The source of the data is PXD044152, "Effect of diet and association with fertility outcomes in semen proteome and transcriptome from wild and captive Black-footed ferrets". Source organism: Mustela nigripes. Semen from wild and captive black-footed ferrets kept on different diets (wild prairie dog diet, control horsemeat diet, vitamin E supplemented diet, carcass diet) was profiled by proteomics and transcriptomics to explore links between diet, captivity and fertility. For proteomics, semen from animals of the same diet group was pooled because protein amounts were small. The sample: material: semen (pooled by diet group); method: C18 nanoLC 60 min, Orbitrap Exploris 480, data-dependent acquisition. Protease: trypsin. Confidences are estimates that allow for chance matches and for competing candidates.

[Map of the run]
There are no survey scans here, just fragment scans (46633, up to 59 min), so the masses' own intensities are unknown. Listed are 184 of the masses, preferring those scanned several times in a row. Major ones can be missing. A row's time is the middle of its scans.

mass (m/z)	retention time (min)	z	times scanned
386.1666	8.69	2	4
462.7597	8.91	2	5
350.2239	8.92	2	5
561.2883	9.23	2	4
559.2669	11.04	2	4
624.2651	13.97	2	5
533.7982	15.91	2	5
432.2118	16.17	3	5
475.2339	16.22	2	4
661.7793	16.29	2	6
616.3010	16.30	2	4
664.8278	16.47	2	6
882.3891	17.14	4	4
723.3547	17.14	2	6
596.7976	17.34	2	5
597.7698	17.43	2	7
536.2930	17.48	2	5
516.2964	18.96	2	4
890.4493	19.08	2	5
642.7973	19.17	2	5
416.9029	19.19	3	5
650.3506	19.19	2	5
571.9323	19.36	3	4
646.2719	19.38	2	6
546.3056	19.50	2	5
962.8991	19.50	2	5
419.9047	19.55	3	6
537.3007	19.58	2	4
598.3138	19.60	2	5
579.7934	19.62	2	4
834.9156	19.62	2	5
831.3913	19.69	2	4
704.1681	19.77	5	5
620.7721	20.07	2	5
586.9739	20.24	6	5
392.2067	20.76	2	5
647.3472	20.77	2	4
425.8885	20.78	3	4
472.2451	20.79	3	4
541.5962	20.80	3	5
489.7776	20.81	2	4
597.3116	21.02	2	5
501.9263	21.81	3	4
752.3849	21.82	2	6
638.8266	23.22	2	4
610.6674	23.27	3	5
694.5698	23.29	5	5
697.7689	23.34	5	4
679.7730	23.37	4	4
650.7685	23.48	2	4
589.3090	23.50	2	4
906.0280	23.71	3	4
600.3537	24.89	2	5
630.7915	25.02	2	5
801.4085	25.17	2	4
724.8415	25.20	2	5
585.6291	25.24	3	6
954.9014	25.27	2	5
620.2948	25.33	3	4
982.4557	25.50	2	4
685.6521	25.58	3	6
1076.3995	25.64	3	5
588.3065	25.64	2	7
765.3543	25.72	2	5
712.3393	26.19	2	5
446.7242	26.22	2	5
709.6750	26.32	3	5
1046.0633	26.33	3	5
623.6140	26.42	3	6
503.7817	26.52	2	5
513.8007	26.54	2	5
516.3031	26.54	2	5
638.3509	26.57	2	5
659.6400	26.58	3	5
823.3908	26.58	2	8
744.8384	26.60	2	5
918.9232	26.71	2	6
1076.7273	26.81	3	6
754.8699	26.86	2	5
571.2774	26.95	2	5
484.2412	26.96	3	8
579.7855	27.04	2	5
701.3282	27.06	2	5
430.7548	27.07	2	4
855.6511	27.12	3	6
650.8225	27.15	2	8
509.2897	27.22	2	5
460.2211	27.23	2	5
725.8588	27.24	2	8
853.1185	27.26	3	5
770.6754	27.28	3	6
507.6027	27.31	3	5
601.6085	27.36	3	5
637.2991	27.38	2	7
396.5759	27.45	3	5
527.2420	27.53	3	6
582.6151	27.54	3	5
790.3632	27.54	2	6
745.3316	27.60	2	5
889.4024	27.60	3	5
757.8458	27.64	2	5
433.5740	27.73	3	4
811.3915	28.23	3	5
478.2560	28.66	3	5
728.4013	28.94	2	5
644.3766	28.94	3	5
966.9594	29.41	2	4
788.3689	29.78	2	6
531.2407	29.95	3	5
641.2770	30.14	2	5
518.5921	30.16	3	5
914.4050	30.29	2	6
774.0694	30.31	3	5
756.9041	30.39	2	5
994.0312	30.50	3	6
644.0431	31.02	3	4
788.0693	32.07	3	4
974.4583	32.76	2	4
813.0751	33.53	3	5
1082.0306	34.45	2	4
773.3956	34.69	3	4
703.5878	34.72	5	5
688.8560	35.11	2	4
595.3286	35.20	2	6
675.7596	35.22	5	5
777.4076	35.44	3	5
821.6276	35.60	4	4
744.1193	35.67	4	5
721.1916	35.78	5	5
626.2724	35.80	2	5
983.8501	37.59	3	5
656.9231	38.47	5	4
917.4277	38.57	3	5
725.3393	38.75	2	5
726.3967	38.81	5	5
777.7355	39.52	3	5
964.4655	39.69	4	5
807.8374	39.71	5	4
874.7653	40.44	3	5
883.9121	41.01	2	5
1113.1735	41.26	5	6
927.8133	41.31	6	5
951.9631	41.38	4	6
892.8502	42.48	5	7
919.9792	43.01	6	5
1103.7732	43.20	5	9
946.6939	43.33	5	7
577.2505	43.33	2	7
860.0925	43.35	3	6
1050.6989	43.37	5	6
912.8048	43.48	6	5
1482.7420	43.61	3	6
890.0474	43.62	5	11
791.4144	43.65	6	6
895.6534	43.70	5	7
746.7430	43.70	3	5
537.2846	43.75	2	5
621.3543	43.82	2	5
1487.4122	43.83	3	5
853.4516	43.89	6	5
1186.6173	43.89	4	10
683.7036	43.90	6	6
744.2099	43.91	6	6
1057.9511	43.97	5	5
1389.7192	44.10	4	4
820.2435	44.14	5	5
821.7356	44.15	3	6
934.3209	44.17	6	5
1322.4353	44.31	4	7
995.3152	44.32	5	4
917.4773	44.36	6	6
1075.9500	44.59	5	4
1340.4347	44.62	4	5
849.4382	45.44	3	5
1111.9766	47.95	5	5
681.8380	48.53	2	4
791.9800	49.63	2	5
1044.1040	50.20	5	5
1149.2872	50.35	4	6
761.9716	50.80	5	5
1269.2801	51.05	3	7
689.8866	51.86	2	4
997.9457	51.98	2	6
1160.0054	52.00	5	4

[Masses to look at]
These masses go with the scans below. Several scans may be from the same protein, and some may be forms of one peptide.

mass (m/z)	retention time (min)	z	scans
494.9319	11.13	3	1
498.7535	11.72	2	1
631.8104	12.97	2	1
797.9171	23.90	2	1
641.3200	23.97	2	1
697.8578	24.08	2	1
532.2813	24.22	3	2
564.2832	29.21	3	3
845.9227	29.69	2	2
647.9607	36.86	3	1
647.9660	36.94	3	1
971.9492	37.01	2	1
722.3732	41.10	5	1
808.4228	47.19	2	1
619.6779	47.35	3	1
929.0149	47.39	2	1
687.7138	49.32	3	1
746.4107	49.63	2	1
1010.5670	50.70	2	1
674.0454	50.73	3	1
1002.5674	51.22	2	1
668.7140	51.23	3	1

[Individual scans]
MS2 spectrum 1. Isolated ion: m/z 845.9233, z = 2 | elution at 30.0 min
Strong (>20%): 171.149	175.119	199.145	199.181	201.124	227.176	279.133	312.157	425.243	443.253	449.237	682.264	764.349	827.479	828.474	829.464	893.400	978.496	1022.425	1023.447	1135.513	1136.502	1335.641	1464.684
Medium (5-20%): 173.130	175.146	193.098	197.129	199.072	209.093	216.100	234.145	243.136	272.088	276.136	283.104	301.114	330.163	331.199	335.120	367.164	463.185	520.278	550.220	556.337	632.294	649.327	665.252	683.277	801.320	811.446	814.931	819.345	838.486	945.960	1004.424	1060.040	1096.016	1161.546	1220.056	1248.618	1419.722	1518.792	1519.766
Likeliest peptide: LIESLIEEDEASQSK (99%)
Source protein: L-lactate dehydrogenase (LOC101687503, A0A8U0SV46, Mustela putorius)
Fragment annotation: 234.145 (y2), 449.237 (y4), 520.278 (y5), 649.327 (y6), 764.349 (y7), 893.400 (y8), 1022.425 (y9), 1135.513 (y10), 1248.618 (y11), 1335.641 (y12), 1464.684 (y13), 227.176 (b2), 443.253 (b4), 556.337 (b5), 632.294 (y6-NH3), 1004.424 (y9-H2O), 425.243 (b4-H2O), 199.181 (a2)

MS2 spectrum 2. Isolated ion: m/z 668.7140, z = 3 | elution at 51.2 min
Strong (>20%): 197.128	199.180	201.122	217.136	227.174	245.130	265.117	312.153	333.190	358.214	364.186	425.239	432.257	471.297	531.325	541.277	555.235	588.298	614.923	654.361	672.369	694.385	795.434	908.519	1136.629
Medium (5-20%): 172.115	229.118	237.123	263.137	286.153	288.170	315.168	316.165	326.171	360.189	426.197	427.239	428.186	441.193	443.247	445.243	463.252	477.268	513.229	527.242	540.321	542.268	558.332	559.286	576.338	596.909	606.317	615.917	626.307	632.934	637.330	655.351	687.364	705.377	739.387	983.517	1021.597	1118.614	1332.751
Likeliest peptide: MLIISNPVDILTYVVWK (99%)
Source protein: L-lactate dehydrogenase (LOC101687503, A0A8U0SV46, Mustela putorius)
Fragment annotation: 333.190 (y2), 432.257 (y3), 531.325 (y4), 694.385 (y5), 795.434 (y6), 908.519 (y7), 1021.597 (y8), 1136.629 (y9), 1332.751 (y11), 245.130 (b2), 358.214 (b3), 471.297 (b4), 558.332 (b5), 672.369 (b6), 983.517 (b9), 316.165 (y2-NH3), 1118.614 (y9-H2O), 540.321 (b5-H2O), 654.361 (b6-H2O), 655.351 (b6-NH3), 217.136 (a2), 197.128 (int. PV), 199.180 (int. LI-CO), 201.122 (int. IS), 227.174 (int. LI), 229.118 (int. DI), 237.123 (int. TY-CO), 263.137 (int. YV), 265.117 (int. TY), 286.153 (int. VW), 312.153 (int. PVD), 364.186 (int. TYV), 425.239 (int. PVDI), 426.197 (int. NPVD), 443.247 (int. DILT), 463.252 (int. TYVV), 477.268 (int. LTYV)

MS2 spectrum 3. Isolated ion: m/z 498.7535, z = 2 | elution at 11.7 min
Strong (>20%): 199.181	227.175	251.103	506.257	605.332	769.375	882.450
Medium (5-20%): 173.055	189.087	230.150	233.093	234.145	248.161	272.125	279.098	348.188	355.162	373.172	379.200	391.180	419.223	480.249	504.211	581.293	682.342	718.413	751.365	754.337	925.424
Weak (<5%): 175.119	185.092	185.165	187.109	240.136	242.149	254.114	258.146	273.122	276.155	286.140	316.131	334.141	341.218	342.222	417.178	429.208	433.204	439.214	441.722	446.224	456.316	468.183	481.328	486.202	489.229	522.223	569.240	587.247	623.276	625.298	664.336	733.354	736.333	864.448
Likeliest peptide: DYIVSANSK (99%)
Source protein: L-lactate dehydrogenase (LOC101687503, A0A8U0SV46, Mustela putorius)
Fragment annotation: 234.145 (y2), 348.188 (y3), 419.223 (y4), 506.257 (y5), 605.332 (y6), 718.413 (y7), 279.098 (b2), 489.229 (y5-NH3), 864.448 (y8-NH3), 251.103 (a2), 240.136 (int. VSA-H2O), 258.146 (int. VSA), 273.122 (int. SAN)
Probable second peptide in the scan: IISTTTMTK, 2+, precursor 498.28. Ions: 227.175 (b2), 248.161 (y2), 379.200 (y3), 480.249 (y4), 581.293 (y5), 682.342 (y6), 769.375 (y7)

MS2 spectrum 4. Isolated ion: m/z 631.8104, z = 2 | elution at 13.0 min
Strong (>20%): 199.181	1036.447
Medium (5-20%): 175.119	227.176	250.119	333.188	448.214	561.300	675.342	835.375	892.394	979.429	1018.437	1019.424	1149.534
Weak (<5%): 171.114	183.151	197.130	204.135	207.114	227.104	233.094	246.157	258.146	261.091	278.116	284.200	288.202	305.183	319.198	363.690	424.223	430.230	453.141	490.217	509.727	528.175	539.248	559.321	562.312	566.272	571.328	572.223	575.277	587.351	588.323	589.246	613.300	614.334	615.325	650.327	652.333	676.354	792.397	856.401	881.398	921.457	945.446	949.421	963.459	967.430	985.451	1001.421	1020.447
Likeliest peptide: IIGSGC[+57.0215]NLDSAR (99%)
Source protein: L-lactate dehydrogenase (LOC101687503, A0A8U0SV46, Mustela putorius)
Fragment annotation: 175.119 (y1), 246.157 (y2), 333.188 (y3), 448.214 (y4), 561.300 (y5), 675.342 (y6), 835.375 (y7), 892.394 (y8), 979.429 (y9), 490.217 (y9(2+)), 1036.447 (y10), 1149.534 (y11), 575.277 (y11(2+)), 227.176 (b2), 284.200 (b3), 1018.437 (y10-H2O), 1019.424 (y10-NH3), 509.727 (y10-H2O(2+)), 199.181 (a2), 171.114 (int. IG), 258.146 (int. IGS)

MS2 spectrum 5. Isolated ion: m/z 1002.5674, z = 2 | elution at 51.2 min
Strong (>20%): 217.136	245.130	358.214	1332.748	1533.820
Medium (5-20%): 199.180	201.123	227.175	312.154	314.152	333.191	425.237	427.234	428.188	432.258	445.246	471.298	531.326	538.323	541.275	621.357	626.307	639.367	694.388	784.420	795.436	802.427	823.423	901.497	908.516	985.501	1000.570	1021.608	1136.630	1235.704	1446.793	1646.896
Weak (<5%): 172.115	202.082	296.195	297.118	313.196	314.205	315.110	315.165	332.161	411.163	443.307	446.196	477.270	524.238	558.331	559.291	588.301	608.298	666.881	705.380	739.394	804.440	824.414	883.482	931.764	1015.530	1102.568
Same neutral mass as scan 2, at another charge and at about the same time. Recurring here: that scan's y3, y4, y5, y6, y7, y8, y9 and y11.
Likeliest peptide: MLIISNPVDILTYVVWK (99%)
Source protein: L-lactate dehydrogenase (LOC101687503, A0A8U0SV46, Mustela putorius)
Fragment annotation: 333.191 (y2), 432.258 (y3), 531.326 (y4), 694.388 (y5), 795.436 (y6), 908.516 (y7), 1021.608 (y8), 1136.630 (y9), 1235.704 (y10), 1332.748 (y11), 666.881 (y11(2+)), 1446.793 (y12), 1533.820 (y13), 1646.896 (y14), 245.130 (b2), 358.214 (b3), 471.298 (b4), 558.331 (b5), 217.136 (a2), 199.180 (int. LI-CO), 201.123 (int. IS), 202.082 (int. SN), 227.175 (int. LI), 296.195 (int. IIS-H2O), 312.154 (int. PVD), 314.205 (int. IIS), 315.165 (int. ISN), 425.237 (int. PVDI), 477.270 (int. LTYV), 538.323 (int. PVDIL), 639.367 (int. PVDILT)

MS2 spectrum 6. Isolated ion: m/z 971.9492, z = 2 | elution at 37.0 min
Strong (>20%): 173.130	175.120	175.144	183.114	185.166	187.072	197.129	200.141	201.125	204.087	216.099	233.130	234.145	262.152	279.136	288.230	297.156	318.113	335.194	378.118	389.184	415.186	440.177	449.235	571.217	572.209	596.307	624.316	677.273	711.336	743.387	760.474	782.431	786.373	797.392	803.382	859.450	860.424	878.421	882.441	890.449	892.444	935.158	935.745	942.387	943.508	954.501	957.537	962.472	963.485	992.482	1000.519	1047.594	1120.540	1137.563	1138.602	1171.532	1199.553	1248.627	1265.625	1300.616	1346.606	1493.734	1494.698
Likeliest peptide: GEMMDLQHGSLFFNTSK at M+1 (99%)
Source protein: L-lactate dehydrogenase (LOC101687503, A0A8U0SV46, Mustela putorius)
Fragment annotation: 234.145 (y2), 335.194 (y3), 449.235 (y4), 596.307 (y5), 743.387 (y6), 943.508 (y8), 1000.519 (y9), 1137.563 (y10), 1265.625 (y11), 1493.734 (y13), 878.421 (y15(2+)), 187.072 (b2), 318.113 (b3), 677.273 (b6), 942.387 (b8), 1346.606 (b12), 1120.540 (y10-NH3), 1248.627 (y11-NH3), 624.316 (y11-H2O(2+)), 378.118 (int. MMD)

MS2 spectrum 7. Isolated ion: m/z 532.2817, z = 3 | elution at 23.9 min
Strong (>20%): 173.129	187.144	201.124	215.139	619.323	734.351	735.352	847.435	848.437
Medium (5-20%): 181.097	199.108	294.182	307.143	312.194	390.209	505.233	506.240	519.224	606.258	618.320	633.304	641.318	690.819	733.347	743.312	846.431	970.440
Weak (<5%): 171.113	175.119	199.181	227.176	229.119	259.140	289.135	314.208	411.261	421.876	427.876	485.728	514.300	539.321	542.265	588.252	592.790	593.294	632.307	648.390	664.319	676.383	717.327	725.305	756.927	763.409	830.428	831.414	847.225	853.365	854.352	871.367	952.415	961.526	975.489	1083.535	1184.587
Likeliest peptide: SIIPTIVQHSPDC[+57.0215]K (99%)
Source protein: L-lactate dehydrogenase (LOC101687503, A0A8U0SV46, Mustela putorius)
Fragment annotation: 307.143 (y2), 519.224 (y4), 606.258 (y5), 743.312 (y6), 871.367 (y7), 970.440 (y8), 485.728 (y8(2+)), 1083.535 (y9), 542.265 (y9(2+)), 1184.587 (y10), 592.790 (y10(2+)), 641.318 (y11(2+)), 201.124 (b2), 314.208 (b3), 411.261 (b4), 289.135 (y2-H2O), 588.252 (y5-H2O), 725.305 (y6-H2O), 853.365 (y7-H2O), 854.352 (y7-NH3), 632.307 (y11-H2O(2+)), 173.129 (a2), 294.182 (int. IPT-H2O), 312.194 (int. IPT), 539.321 (int. PTIVQ), 676.383 (int. PTIVQH), 593.294 (y10(2+) M+1)
Probable second peptide in the scan: TLLDIDNTR, 2+, precursor 530.79. Ions: 175.119 (y1), 215.139 (b2), 390.209 (y3), 505.233 (y4), 618.320 (y5), 733.347 (y6), 846.431 (y7)

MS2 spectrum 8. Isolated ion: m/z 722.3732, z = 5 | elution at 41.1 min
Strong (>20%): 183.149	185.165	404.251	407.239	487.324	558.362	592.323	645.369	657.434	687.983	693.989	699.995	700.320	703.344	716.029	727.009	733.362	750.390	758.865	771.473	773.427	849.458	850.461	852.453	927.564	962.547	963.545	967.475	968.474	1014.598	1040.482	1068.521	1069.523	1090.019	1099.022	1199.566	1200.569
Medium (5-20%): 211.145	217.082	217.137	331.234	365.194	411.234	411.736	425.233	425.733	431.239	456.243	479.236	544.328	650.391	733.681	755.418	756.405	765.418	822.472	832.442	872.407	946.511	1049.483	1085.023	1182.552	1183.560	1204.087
Likeliest peptide: LGVHPASC[+57.0215]HGWIIGEHGDSSVPLWSGVNVAGVALK at M+1 (90%)
Source protein: L-lactate dehydrogenase (LOC101687503, A0A8U0SV46, Mustela putorius)
Fragment annotation: 331.234 (y3), 487.324 (y5), 558.362 (y6), 657.434 (y7), 771.473 (y8), 927.564 (y10), 1014.598 (y11), 407.239 (b4), 1049.483 (b20(2+)), 699.995 (b20(3+)), 1099.022 (b21(2+)), 1204.087 (b23(2+)), 592.323 (y12-NH3(2+)), 1040.482 (b20-H2O(2+)), 1090.019 (b21-H2O(2+))

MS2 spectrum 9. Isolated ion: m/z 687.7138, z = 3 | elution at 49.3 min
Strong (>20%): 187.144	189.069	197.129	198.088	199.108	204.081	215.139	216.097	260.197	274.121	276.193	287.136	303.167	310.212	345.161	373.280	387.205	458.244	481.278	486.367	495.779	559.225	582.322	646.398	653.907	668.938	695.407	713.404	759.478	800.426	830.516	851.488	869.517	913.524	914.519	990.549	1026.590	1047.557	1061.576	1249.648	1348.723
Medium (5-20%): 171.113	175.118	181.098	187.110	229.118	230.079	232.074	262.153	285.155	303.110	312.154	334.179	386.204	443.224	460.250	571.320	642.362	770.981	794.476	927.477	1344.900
Likeliest peptide: ITIVGTGAVGMAC[+57.0215]AIC[+57.0215]ILLK (99%)
Source protein: L-lactate dehydrogenase (LOC101687503, A0A8U0SV46, Mustela putorius)
Fragment annotation: 260.197 (y2), 373.280 (y3), 187.144 (y3(2+)), 486.367 (y4), 646.398 (y5), 759.478 (y6), 830.516 (y7), 990.549 (y8), 495.779 (y8(2+)), 1061.576 (y9), 1249.648 (y11), 1348.723 (y12), 215.139 (b2), 869.517 (b10), 197.129 (b2-H2O), 310.212 (b3-H2O), 695.407 (b8-H2O), 794.476 (b9-H2O), 851.488 (b10-H2O), 171.113 (int. AV), 189.069 (int. GM), 198.088 (int. GTG-H2O), 204.081 (int. AC[+57.0215]-CO), 216.097 (int. GTG), 232.074 (int. AC[+57.0215]), 274.121 (int. IC[+57.0215]), 285.155 (int. GAVG), 287.136 (int. GTGA), 303.110 (int. AC[+57.0215]A), 345.161 (int. C[+57.0215]AI), 387.205 (int. IC[+57.0215]I), 458.244 (int. AIC[+57.0215]I)

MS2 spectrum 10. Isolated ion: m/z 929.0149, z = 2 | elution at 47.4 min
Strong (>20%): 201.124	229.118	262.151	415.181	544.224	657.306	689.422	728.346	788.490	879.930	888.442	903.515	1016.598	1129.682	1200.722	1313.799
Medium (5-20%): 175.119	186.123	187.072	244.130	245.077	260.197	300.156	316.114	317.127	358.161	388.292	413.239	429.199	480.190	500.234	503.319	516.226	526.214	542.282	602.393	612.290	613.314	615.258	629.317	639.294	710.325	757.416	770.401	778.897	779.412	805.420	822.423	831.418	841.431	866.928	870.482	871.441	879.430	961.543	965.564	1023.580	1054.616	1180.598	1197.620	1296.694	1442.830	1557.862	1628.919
Likeliest peptide: DLADELALIDVSVDKLK (99%)
Source protein: L-lactate dehydrogenase (LOC101687503, A0A8U0SV46, Mustela putorius)
Fragment annotation: 260.197 (y2), 388.292 (y3), 503.319 (y4), 602.393 (y5), 689.422 (y6), 788.490 (y7), 903.515 (y8), 1016.598 (y9), 1129.682 (y10), 1200.722 (y11), 1313.799 (y12), 1557.862 (y14), 1628.919 (y15), 229.118 (b2), 300.156 (b3), 415.181 (b4), 544.224 (b5), 657.306 (b6), 728.346 (b7), 841.431 (b8), 526.214 (b5-H2O), 639.294 (b6-H2O), 201.124 (a2), 516.226 (a5), 629.317 (a6), 187.072 (int. AD), 244.130 (int. DK), 245.077 (int. DE), 316.114 (int. ADE), 358.161 (int. DEL), 413.239 (int. ALID), 429.199 (int. LADE)

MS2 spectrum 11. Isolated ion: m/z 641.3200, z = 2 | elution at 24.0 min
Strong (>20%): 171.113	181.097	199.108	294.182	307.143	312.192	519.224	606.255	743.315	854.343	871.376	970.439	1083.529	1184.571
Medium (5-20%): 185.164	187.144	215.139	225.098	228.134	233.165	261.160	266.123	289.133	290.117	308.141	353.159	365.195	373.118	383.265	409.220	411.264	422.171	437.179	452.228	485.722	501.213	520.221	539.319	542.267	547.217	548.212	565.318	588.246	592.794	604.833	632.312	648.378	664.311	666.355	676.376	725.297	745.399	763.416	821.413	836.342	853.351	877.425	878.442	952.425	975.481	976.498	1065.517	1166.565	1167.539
Relative to scan 7, the neutral mass is about 313.20 Da lighter. Recurring here: scan 7's y6, y7, y8, y8(2+), y9, y9(2+), y10 and y10(2+).
Likeliest peptide: PTIVQHSPDC[+57.0215]K (99%)
Source protein: L-lactate dehydrogenase (LOC101687503, A0A8U0SV46, Mustela putorius)
Fragment annotation: 307.143 (y2), 422.171 (y3), 519.224 (y4), 606.255 (y5), 743.315 (y6), 871.376 (y7), 970.439 (y8), 485.722 (y8(2+)), 1083.529 (y9), 542.267 (y9(2+)), 1184.571 (y10), 592.794 (y10(2+)), 199.108 (b2), 312.192 (b3), 411.264 (b4), 539.319 (b5), 676.376 (b6), 763.416 (b7), 975.481 (b9), 289.133 (y2-H2O), 290.117 (y2-NH3), 501.213 (y4-H2O), 588.246 (y5-H2O), 725.297 (y6-H2O), 854.343 (y7-NH3), 952.425 (y8-H2O), 1065.517 (y9-H2O), 1166.565 (y10-H2O), 1167.539 (y10-NH3), 181.097 (b2-H2O), 294.182 (b3-H2O), 745.399 (b7-H2O), 171.113 (a2), 383.265 (a4), 632.312 (precursor-H2O(2+)), 187.144 (int. TI-CO), 215.139 (int. TI), 225.098 (int. HS), 228.134 (int. VQ), 266.123 (int. QH), 353.159 (int. QHS), 365.195 (int. VQH), 373.118 (int. PDC[+57.0215]), 437.179 (int. HSPD), 452.228 (int. VQHS)

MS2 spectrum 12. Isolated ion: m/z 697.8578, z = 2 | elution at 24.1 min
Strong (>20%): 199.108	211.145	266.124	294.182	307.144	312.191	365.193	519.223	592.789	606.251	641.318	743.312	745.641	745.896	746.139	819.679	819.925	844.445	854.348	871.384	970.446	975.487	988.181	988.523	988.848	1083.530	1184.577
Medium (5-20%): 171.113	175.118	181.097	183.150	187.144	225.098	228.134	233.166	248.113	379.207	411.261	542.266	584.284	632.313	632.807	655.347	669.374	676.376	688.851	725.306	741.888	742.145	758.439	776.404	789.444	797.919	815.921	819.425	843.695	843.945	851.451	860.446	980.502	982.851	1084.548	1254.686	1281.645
Relative to scan 11, this peptide measures about 113.08 Da heavier. Shared peaks include scan 11's y5, y6, y7, y8, y9, y9(2+), y10 and y10(2+). Shifted by that mass: that scan's b2 to 312.191 (b3 here).
Likeliest peptide: IPTIVQHSPDC[+57.0215]K (99%)
Source protein: L-lactate dehydrogenase (LOC101687503, A0A8U0SV46, Mustela putorius)
Fragment annotation: 307.144 (y2), 519.223 (y4), 606.251 (y5), 743.312 (y6), 871.384 (y7), 970.446 (y8), 1083.530 (y9), 542.266 (y9(2+)), 1184.577 (y10), 592.789 (y10(2+)), 1281.645 (y11), 641.318 (y11(2+)), 211.145 (b2), 312.191 (b3), 725.306 (y6-H2O), 854.348 (y7-NH3), 584.284 (y10-NH3(2+)), 632.313 (y11-H2O(2+)), 632.807 (y11-NH3(2+)), 294.182 (b3-H2O), 183.150 (a2), 688.851 (precursor-H2O(2+)), 171.113 (int. PT-CO), 181.097 (int. PT-H2O), 199.108 (int. PT), 225.098 (int. HS), 228.134 (int. VQ), 266.124 (int. QH), 365.193 (int. VQH), 411.261 (int. PTIV), 676.376 (int. PTIVQH)

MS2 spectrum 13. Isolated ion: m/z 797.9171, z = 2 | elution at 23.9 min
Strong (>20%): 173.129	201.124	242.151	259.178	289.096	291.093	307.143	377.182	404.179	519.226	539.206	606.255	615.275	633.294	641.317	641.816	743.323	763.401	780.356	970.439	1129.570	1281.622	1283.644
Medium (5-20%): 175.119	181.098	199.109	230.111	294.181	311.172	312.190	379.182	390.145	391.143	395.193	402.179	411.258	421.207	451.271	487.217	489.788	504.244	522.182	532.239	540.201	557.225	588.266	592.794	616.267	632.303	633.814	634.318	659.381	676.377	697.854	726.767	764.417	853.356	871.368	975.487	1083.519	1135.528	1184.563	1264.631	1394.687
Same neutral mass as scan 7, in a different charge state and at about the same time. The peaks in common include that scan's y5, y6, y7, y8, y9, y10, y10(2+) and y11(2+).
Likeliest peptide: SIIPTIVQHSPDC[+57.0215]K (99%)
Source protein: L-lactate dehydrogenase (LOC101687503, A0A8U0SV46, Mustela putorius)
Fragment annotation: 307.143 (y2), 519.226 (y4), 606.255 (y5), 743.323 (y6), 871.368 (y7), 970.439 (y8), 1083.519 (y9), 1184.563 (y10), 592.794 (y10(2+)), 1281.622 (y11), 641.317 (y11(2+)), 1394.687 (y12), 697.854 (y12(2+)), 201.124 (b2), 411.258 (b4), 853.356 (y7-H2O), 632.303 (y11-H2O(2+)), 173.129 (a2), 181.098 (int. PT-H2O), 199.109 (int. PT), 294.181 (int. IPT-H2O), 312.190 (int. IPT), 676.377 (int. PTIVQH), 641.816 (y11(2+) M+1)

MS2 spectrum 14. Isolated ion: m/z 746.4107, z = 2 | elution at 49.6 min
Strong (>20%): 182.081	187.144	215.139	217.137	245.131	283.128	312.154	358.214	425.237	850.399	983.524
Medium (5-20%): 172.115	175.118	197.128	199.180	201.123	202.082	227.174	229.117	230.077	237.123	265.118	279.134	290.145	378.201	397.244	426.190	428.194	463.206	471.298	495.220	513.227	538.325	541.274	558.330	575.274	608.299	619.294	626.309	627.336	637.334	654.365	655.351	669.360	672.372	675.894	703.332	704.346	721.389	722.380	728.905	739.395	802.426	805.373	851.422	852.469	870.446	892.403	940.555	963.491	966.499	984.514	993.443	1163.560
Compared with scan 2, the neutral mass is about 512.31 Da lighter. Shared peaks include scan 2's b2, b3, b4, b5, b6 and b9. Shifted by that mass: scan 2's y6 to 283.128 (y2 here).
Likeliest peptide: MLIISNPVDILTY (99%)
Source protein: L-lactate dehydrogenase (LOC101687503, A0A8U0SV46, Mustela putorius)
Fragment annotation: 182.081 (y1), 283.128 (y2), 245.131 (b2), 358.214 (b3), 471.298 (b4), 558.330 (b5), 672.372 (b6), 983.524 (b9), 265.118 (y2-H2O), 378.201 (y3-H2O), 802.426 (y7-H2O), 654.365 (b6-H2O), 655.351 (b6-NH3), 966.499 (b9-NH3), 217.137 (a2), 187.144 (int. LT-CO), 197.128 (int. PV), 199.180 (int. LI-CO), 201.123 (int. IS), 202.082 (int. SN), 215.139 (int. LT), 227.174 (int. LI), 229.117 (int. DI), 312.154 (int. PVD), 425.237 (int. PVDI), 538.325 (int. PVDIL)

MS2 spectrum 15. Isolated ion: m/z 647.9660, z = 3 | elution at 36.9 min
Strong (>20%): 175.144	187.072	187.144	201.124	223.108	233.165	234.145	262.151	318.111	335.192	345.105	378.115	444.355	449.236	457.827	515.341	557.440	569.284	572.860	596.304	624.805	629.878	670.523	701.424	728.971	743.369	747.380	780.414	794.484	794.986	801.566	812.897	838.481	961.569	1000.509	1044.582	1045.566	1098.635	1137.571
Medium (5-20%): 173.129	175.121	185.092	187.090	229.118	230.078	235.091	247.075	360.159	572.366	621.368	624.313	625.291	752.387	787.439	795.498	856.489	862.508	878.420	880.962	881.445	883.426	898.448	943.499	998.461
Likeliest peptide: GEMMDLQHGSLFFNTSK (99%)
Source protein: L-lactate dehydrogenase (LOC101687503, A0A8U0SV46, Mustela putorius)
Fragment annotation: 234.145 (y2), 335.192 (y3), 449.236 (y4), 596.304 (y5), 743.369 (y6), 943.499 (y8), 1000.509 (y9), 1137.571 (y10), 569.284 (y10(2+)), 747.380 (y13(2+)), 812.897 (y14(2+)), 878.420 (y15(2+)), 187.072 (b2), 318.111 (b3), 624.313 (y11-H2O(2+)), 624.805 (y11-NH3(2+)), 360.159 (int. MDL), 378.115 (int. MMD)

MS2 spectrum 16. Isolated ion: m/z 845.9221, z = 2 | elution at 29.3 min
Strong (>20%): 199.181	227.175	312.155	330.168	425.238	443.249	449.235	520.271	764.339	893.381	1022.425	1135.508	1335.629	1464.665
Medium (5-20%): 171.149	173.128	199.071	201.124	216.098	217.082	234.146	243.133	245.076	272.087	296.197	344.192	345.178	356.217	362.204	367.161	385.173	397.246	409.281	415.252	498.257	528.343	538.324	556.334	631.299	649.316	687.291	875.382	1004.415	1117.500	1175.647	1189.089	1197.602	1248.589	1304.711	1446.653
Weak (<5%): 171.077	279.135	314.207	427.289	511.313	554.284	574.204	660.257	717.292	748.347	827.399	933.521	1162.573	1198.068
The same precursor as scan 1. The peaks in common include scan 1's y5, y6, y7, y8, y9, y10, y12 and y13.
Likeliest peptide: LIESLIEEDEASQSK (99%)
Source protein: L-lactate dehydrogenase (LOC101687503, A0A8U0SV46, Mustela putorius)
Fragment annotation: 234.146 (y2), 362.204 (y3), 449.235 (y4), 520.271 (y5), 649.316 (y6), 764.339 (y7), 893.381 (y8), 1022.425 (y9), 1135.508 (y10), 1248.589 (y11), 1335.629 (y12), 1464.665 (y13), 227.175 (b2), 356.217 (b3), 443.249 (b4), 556.334 (b5), 344.192 (y3-H2O), 345.178 (y3-NH3), 631.299 (y6-H2O), 875.382 (y8-H2O), 1004.415 (y9-H2O), 1117.500 (y10-H2O), 1446.653 (y13-H2O), 425.238 (b4-H2O), 538.324 (b5-H2O), 199.181 (a2), 415.252 (a4), 173.128 (int. SL-CO), 199.071 (int. ES-H2O), 201.124 (int. SL), 216.098 (int. SQ), 217.082 (int. ES), 243.133 (int. IE), 245.076 (int. ED), 296.197 (int. SLI-H2O), 314.207 (int. SLI)

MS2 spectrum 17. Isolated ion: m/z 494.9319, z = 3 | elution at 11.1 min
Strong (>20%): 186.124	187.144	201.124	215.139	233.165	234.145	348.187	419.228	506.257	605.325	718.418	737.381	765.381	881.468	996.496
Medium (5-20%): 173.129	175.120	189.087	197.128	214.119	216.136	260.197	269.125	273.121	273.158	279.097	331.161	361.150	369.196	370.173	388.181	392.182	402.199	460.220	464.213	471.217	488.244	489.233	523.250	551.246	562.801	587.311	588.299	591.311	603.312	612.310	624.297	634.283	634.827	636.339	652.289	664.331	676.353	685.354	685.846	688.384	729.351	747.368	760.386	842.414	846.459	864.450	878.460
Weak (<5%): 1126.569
Compared with scan 3, this peptide measures about 486.28 Da heavier. Recurring here: that scan's y2, y3, y4, y5 and y6. Moved by the same mass: scan 3's b2 to 765.381 (b7 here).
Likeliest peptide: ITSGKDYIVSANSK (99%)
Source protein: L-lactate dehydrogenase (LOC101687503, A0A8U0SV46, Mustela putorius)
Fragment annotation: 234.145 (y2), 348.187 (y3), 419.228 (y4), 506.257 (y5), 605.325 (y6), 881.468 (y8), 996.496 (y9), 562.801 (y10(2+)), 591.311 (y11(2+)), 634.827 (y12(2+)), 685.354 (y13(2+)), 215.139 (b2), 765.381 (b7), 878.460 (b8), 216.136 (y2-H2O), 331.161 (y3-NH3), 402.199 (y4-NH3), 488.244 (y5-H2O), 489.233 (y5-NH3), 587.311 (y6-H2O), 588.299 (y6-NH3), 864.450 (y8-NH3), 197.128 (b2-H2O), 747.368 (b7-H2O), 187.144 (a2), 737.381 (a7), 186.124 (int. GK), 189.087 (int. TS), 273.121 (int. SAN), 273.158 (int. SGK), 279.097 (int. DY), 388.181 (int. SGKD), 392.182 (int. DYI), 464.213 (int. GKDY)

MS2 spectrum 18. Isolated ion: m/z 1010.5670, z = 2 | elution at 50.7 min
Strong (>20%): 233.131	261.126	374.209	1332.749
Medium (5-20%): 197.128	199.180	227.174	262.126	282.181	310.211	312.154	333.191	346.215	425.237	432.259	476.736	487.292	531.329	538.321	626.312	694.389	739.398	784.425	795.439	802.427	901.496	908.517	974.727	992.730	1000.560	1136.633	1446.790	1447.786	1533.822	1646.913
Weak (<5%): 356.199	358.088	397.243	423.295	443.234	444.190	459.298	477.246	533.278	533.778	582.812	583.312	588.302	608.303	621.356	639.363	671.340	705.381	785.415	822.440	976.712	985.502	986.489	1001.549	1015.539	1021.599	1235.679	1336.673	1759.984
Against scan 5, the neutral mass is about 16.00 Da heavier. Recurring here: that scan's y6, y7, y8, y9, y11, y12, y13 and y14. Shifted by that mass: scan 5's b2 to 261.126, b3 to 374.209, b4 to 487.292.
Likeliest peptide: M[+15.9949]LIISNPVDILTYVVWK (99%)
Source protein: L-lactate dehydrogenase (LOC101687503, A0A8U0SV46, Mustela putorius)
Fragment annotation: 333.191 (y2), 432.259 (y3), 531.329 (y4), 694.389 (y5), 795.439 (y6), 908.517 (y7), 1021.599 (y8), 1136.633 (y9), 1332.749 (y11), 1446.790 (y12), 1533.822 (y13), 1646.913 (y14), 1759.984 (y15), 261.126 (b2), 374.209 (b3), 487.292 (b4), 785.415 (b7), 197.128 (b2-CH4SO), 310.211 (b3-CH4SO), 356.199 (b3-H2O), 423.295 (b4-CH4SO), 671.340 (b6-NH3), 233.131 (a2), 346.215 (a3), 459.298 (a4), 1001.549 (precursor-H2O(2+)), 199.180 (int. LI-CO), 227.174 (int. LI), 312.154 (int. PVD), 425.237 (int. PVDI), 538.321 (int. PVDIL), 1447.786 (y12 M+1)

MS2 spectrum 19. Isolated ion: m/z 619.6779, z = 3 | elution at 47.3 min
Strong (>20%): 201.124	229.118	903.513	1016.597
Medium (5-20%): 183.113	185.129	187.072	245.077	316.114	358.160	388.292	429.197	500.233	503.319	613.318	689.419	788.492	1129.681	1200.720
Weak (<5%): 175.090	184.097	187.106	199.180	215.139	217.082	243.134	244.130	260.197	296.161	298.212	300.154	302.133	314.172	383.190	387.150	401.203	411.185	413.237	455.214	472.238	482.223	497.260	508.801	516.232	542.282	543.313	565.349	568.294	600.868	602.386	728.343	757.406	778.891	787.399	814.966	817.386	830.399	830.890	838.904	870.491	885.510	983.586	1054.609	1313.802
Same neutral mass as scan 10, at another charge and at about the same time. Recurring here: scan 10's y5, y6, y7, y8, y9, y10, y11 and y12.
Likeliest peptide: DLADELALIDVSVDKLK (99%)
Source protein: L-lactate dehydrogenase (LOC101687503, A0A8U0SV46, Mustela putorius)
Fragment annotation: 260.197 (y2), 388.292 (y3), 503.319 (y4), 602.386 (y5), 689.419 (y6), 788.492 (y7), 903.513 (y8), 1016.597 (y9), 508.801 (y9(2+)), 1129.681 (y10), 565.349 (y10(2+)), 1200.720 (y11), 600.868 (y11(2+)), 1313.802 (y12), 814.966 (y15(2+)), 229.118 (b2), 300.154 (b3), 728.343 (b7), 885.510 (y8-H2O), 201.124 (a2), 185.129 (int. LA), 187.072 (int. AD), 187.106 (int. VS), 215.139 (int. EL-CO), 217.082 (int. DE-CO), 243.134 (int. EL), 244.130 (int. DK), 245.077 (int. DE), 296.161 (int. ELA-H2O), 298.212 (int. LAL), 302.133 (int. DVS), 314.172 (int. ELA), 316.114 (int. ADE), 358.160 (int. DEL), 401.203 (int. DVSV), 413.237 (int. ALID), 429.197 (int. LADE)

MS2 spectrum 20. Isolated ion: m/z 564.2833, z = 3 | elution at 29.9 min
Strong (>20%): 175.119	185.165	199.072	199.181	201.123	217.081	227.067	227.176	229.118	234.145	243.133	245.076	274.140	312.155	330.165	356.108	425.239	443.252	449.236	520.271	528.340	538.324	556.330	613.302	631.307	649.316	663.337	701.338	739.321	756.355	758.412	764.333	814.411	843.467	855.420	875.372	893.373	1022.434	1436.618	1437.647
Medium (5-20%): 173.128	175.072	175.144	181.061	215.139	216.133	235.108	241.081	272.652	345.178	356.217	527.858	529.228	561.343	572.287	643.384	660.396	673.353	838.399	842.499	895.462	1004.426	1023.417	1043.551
Same neutral mass as scan 16, in a different charge state. Recurring here: scan 16's b4, b5, y2, y4, y5, y6, y7 and y9.
Likeliest peptide: LIESLIEEDEASQSK (99%)
Source protein: L-lactate dehydrogenase (LOC101687503, A0A8U0SV46, Mustela putorius)
Fragment annotation: 234.145 (y2), 449.236 (y4), 520.271 (y5), 649.316 (y6), 764.333 (y7), 1022.434 (y9), 227.176 (b2), 356.217 (b3), 443.252 (b4), 556.330 (b5), 216.133 (y2-H2O), 345.178 (y3-NH3), 631.307 (y6-H2O), 875.372 (y8-H2O), 1004.426 (y9-H2O), 425.239 (b4-H2O), 538.324 (b5-H2O), 199.181 (a2), 528.340 (a5), 173.128 (int. SL-CO), 199.072 (int. ES-H2O), 201.123 (int. SL), 215.139 (int. IE-CO), 217.081 (int. ES), 227.067 (int. ED-H2O), 243.133 (int. IE), 245.076 (int. ED), 312.155 (int. IES-H2O), 330.165 (int. IES)

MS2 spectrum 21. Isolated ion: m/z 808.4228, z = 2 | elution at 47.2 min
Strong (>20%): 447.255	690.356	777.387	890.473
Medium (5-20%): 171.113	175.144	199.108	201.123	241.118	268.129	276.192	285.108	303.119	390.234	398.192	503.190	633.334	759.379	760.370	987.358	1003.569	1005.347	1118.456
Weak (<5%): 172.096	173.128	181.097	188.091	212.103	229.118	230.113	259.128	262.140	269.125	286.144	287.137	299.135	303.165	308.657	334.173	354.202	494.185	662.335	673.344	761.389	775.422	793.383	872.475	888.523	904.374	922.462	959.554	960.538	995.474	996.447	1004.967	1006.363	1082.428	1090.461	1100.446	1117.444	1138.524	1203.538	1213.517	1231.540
Relative to scan 19, the neutral mass is about 241.18 Da lighter. Shared peaks include scan 19's b2. Moved by the same mass: scan 19's y4 to 262.140 (y2 here), y8 to 662.335 (y6 here), y9 to 775.422 (y7 here).
Likeliest peptide: DLADELALIDVSVDK (90%)
Source protein: L-lactate dehydrogenase (LOC101687503, A0A8U0SV46, Mustela putorius)
Fragment annotation: 262.140 (y2), 662.335 (y6), 775.422 (y7), 229.118 (b2), 201.123 (a2)

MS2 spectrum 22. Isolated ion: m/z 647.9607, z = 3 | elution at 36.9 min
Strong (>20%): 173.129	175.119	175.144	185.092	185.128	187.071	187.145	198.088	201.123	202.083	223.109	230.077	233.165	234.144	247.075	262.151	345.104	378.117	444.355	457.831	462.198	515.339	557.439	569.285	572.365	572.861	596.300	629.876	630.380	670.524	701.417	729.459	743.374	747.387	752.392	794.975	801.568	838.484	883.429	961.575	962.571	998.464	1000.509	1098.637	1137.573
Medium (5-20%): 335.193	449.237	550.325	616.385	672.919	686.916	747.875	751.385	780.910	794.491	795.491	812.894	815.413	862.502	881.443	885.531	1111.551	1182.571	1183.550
Same precursor as scan 15 and at about the same time. The peaks in common include that scan's y3, y4, y5, y6, y9, y10, y10(2+) and y14(2+).
Likeliest peptide: GEMMDLQHGSLFFNTSK (90%)
Source protein: L-lactate dehydrogenase (LOC101687503, A0A8U0SV46, Mustela putorius)
Fragment annotation: 234.144 (y2), 335.193 (y3), 449.237 (y4), 596.300 (y5), 743.374 (y6), 1000.509 (y9), 1137.573 (y10), 569.285 (y10(2+)), 812.894 (y14(2+)), 187.071 (b2)

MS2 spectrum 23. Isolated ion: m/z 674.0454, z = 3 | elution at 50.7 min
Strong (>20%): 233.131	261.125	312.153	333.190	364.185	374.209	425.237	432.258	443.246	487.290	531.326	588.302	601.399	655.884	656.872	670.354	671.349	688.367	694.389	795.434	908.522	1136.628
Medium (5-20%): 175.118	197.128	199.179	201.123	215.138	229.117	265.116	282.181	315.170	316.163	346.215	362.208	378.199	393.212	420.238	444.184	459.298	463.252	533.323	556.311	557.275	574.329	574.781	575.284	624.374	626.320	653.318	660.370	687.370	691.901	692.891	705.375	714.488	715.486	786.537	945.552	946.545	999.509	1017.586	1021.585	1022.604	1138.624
Same neutral mass as scan 18, in a different charge state and at about the same time. Recurring here: that scan's b4, y2, y3, y4, y5, y6, y7 and y9.
Likeliest peptide: M[+15.9949]LIISNPVDILTYVVWK (99%)
Source protein: L-lactate dehydrogenase (LOC101687503, A0A8U0SV46, Mustela putorius)
Fragment annotation: 333.190 (y2), 432.258 (y3), 531.326 (y4), 694.389 (y5), 795.434 (y6), 908.522 (y7), 1136.628 (y9), 261.125 (b2), 374.209 (b3), 487.290 (b4), 574.329 (b5), 688.367 (b6), 999.509 (b9), 316.163 (y2-NH3), 197.128 (b2-CH4SO), 556.311 (b5-H2O), 670.354 (b6-H2O), 233.131 (a2), 346.215 (a3), 459.298 (a4), 660.370 (a6), 201.123 (int. IS), 215.138 (int. LT), 229.117 (int. DI), 265.116 (int. TY), 312.153 (int. PVD), 362.208 (int. YVV), 364.185 (int. TYV), 378.199 (int. LTY), 425.237 (int. PVDI), 443.246 (int. DILT), 463.252 (int. TYVV)

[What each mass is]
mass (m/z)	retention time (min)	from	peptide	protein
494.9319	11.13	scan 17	ITSGKDYIVSANSK	L-lactate dehydrogenase (A0A8U0SV46)
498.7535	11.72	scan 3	DYIVSANSK	L-lactate dehydrogenase (A0A8U0SV46)
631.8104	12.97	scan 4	IIGSGC[+57.0215]NLDSAR	L-lactate dehydrogenase (A0A8U0SV46)
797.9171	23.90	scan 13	SIIPTIVQHSPDC[+57.0215]K	L-lactate dehydrogenase (A0A8U0SV46)
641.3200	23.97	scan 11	PTIVQHSPDC[+57.0215]K	L-lactate dehydrogenase (A0A8U0SV46)
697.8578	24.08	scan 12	IPTIVQHSPDC[+57.0215]K	L-lactate dehydrogenase (A0A8U0SV46)
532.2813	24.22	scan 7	SIIPTIVQHSPDC[+57.0215]K	L-lactate dehydrogenase (A0A8U0SV46)
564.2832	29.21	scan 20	LIESLIEEDEASQSK	L-lactate dehydrogenase (A0A8U0SV46)
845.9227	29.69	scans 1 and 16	LIESLIEEDEASQSK	L-lactate dehydrogenase (A0A8U0SV46)
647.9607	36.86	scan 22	GEMMDLQHGSLFFNTSK	L-lactate dehydrogenase (A0A8U0SV46)
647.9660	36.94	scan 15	GEMMDLQHGSLFFNTSK	L-lactate dehydrogenase (A0A8U0SV46)
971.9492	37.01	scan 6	GEMMDLQHGSLFFNTSK at M+1	L-lactate dehydrogenase (A0A8U0SV46)
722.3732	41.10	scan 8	LGVHPASC[+57.0215]HGWIIGEHGDSSVPLWSGVNVAGVALK at M+1	L-lactate dehydrogenase (A0A8U0SV46)
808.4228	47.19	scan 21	DLADELALIDVSVDK	L-lactate dehydrogenase (A0A8U0SV46)
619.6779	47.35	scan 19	DLADELALIDVSVDKLK	L-lactate dehydrogenase (A0A8U0SV46)
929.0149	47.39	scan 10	DLADELALIDVSVDKLK	L-lactate dehydrogenase (A0A8U0SV46)
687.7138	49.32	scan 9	ITIVGTGAVGMAC[+57.0215]AIC[+57.0215]ILLK	L-lactate dehydrogenase (A0A8U0SV46)
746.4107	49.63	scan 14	MLIISNPVDILTY	L-lactate dehydrogenase (A0A8U0SV46)
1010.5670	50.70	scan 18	M[+15.9949]LIISNPVDILTYVVWK	L-lactate dehydrogenase (A0A8U0SV46)
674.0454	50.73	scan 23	M[+15.9949]LIISNPVDILTYVVWK	L-lactate dehydrogenase (A0A8U0SV46)
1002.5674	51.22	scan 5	MLIISNPVDILTYVVWK	L-lactate dehydrogenase (A0A8U0SV46)
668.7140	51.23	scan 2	MLIISNPVDILTYVVWK	L-lactate dehydrogenase (A0A8U0SV46)

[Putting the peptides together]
- Scans 1, 2, 3, 4, 5, 6, 7, 8, 9, 10, 11, 12, 13, 14, 15, 16, 17, 18, 19, 20, 21, 22 and 23: 14 peptides of L-lactate dehydrogenase (LOC101687503, A0A8U0SV46, Mustela putorius). These scans cover residues 8-90, 119-149, 158-169 and 178-212 of its 332 residues.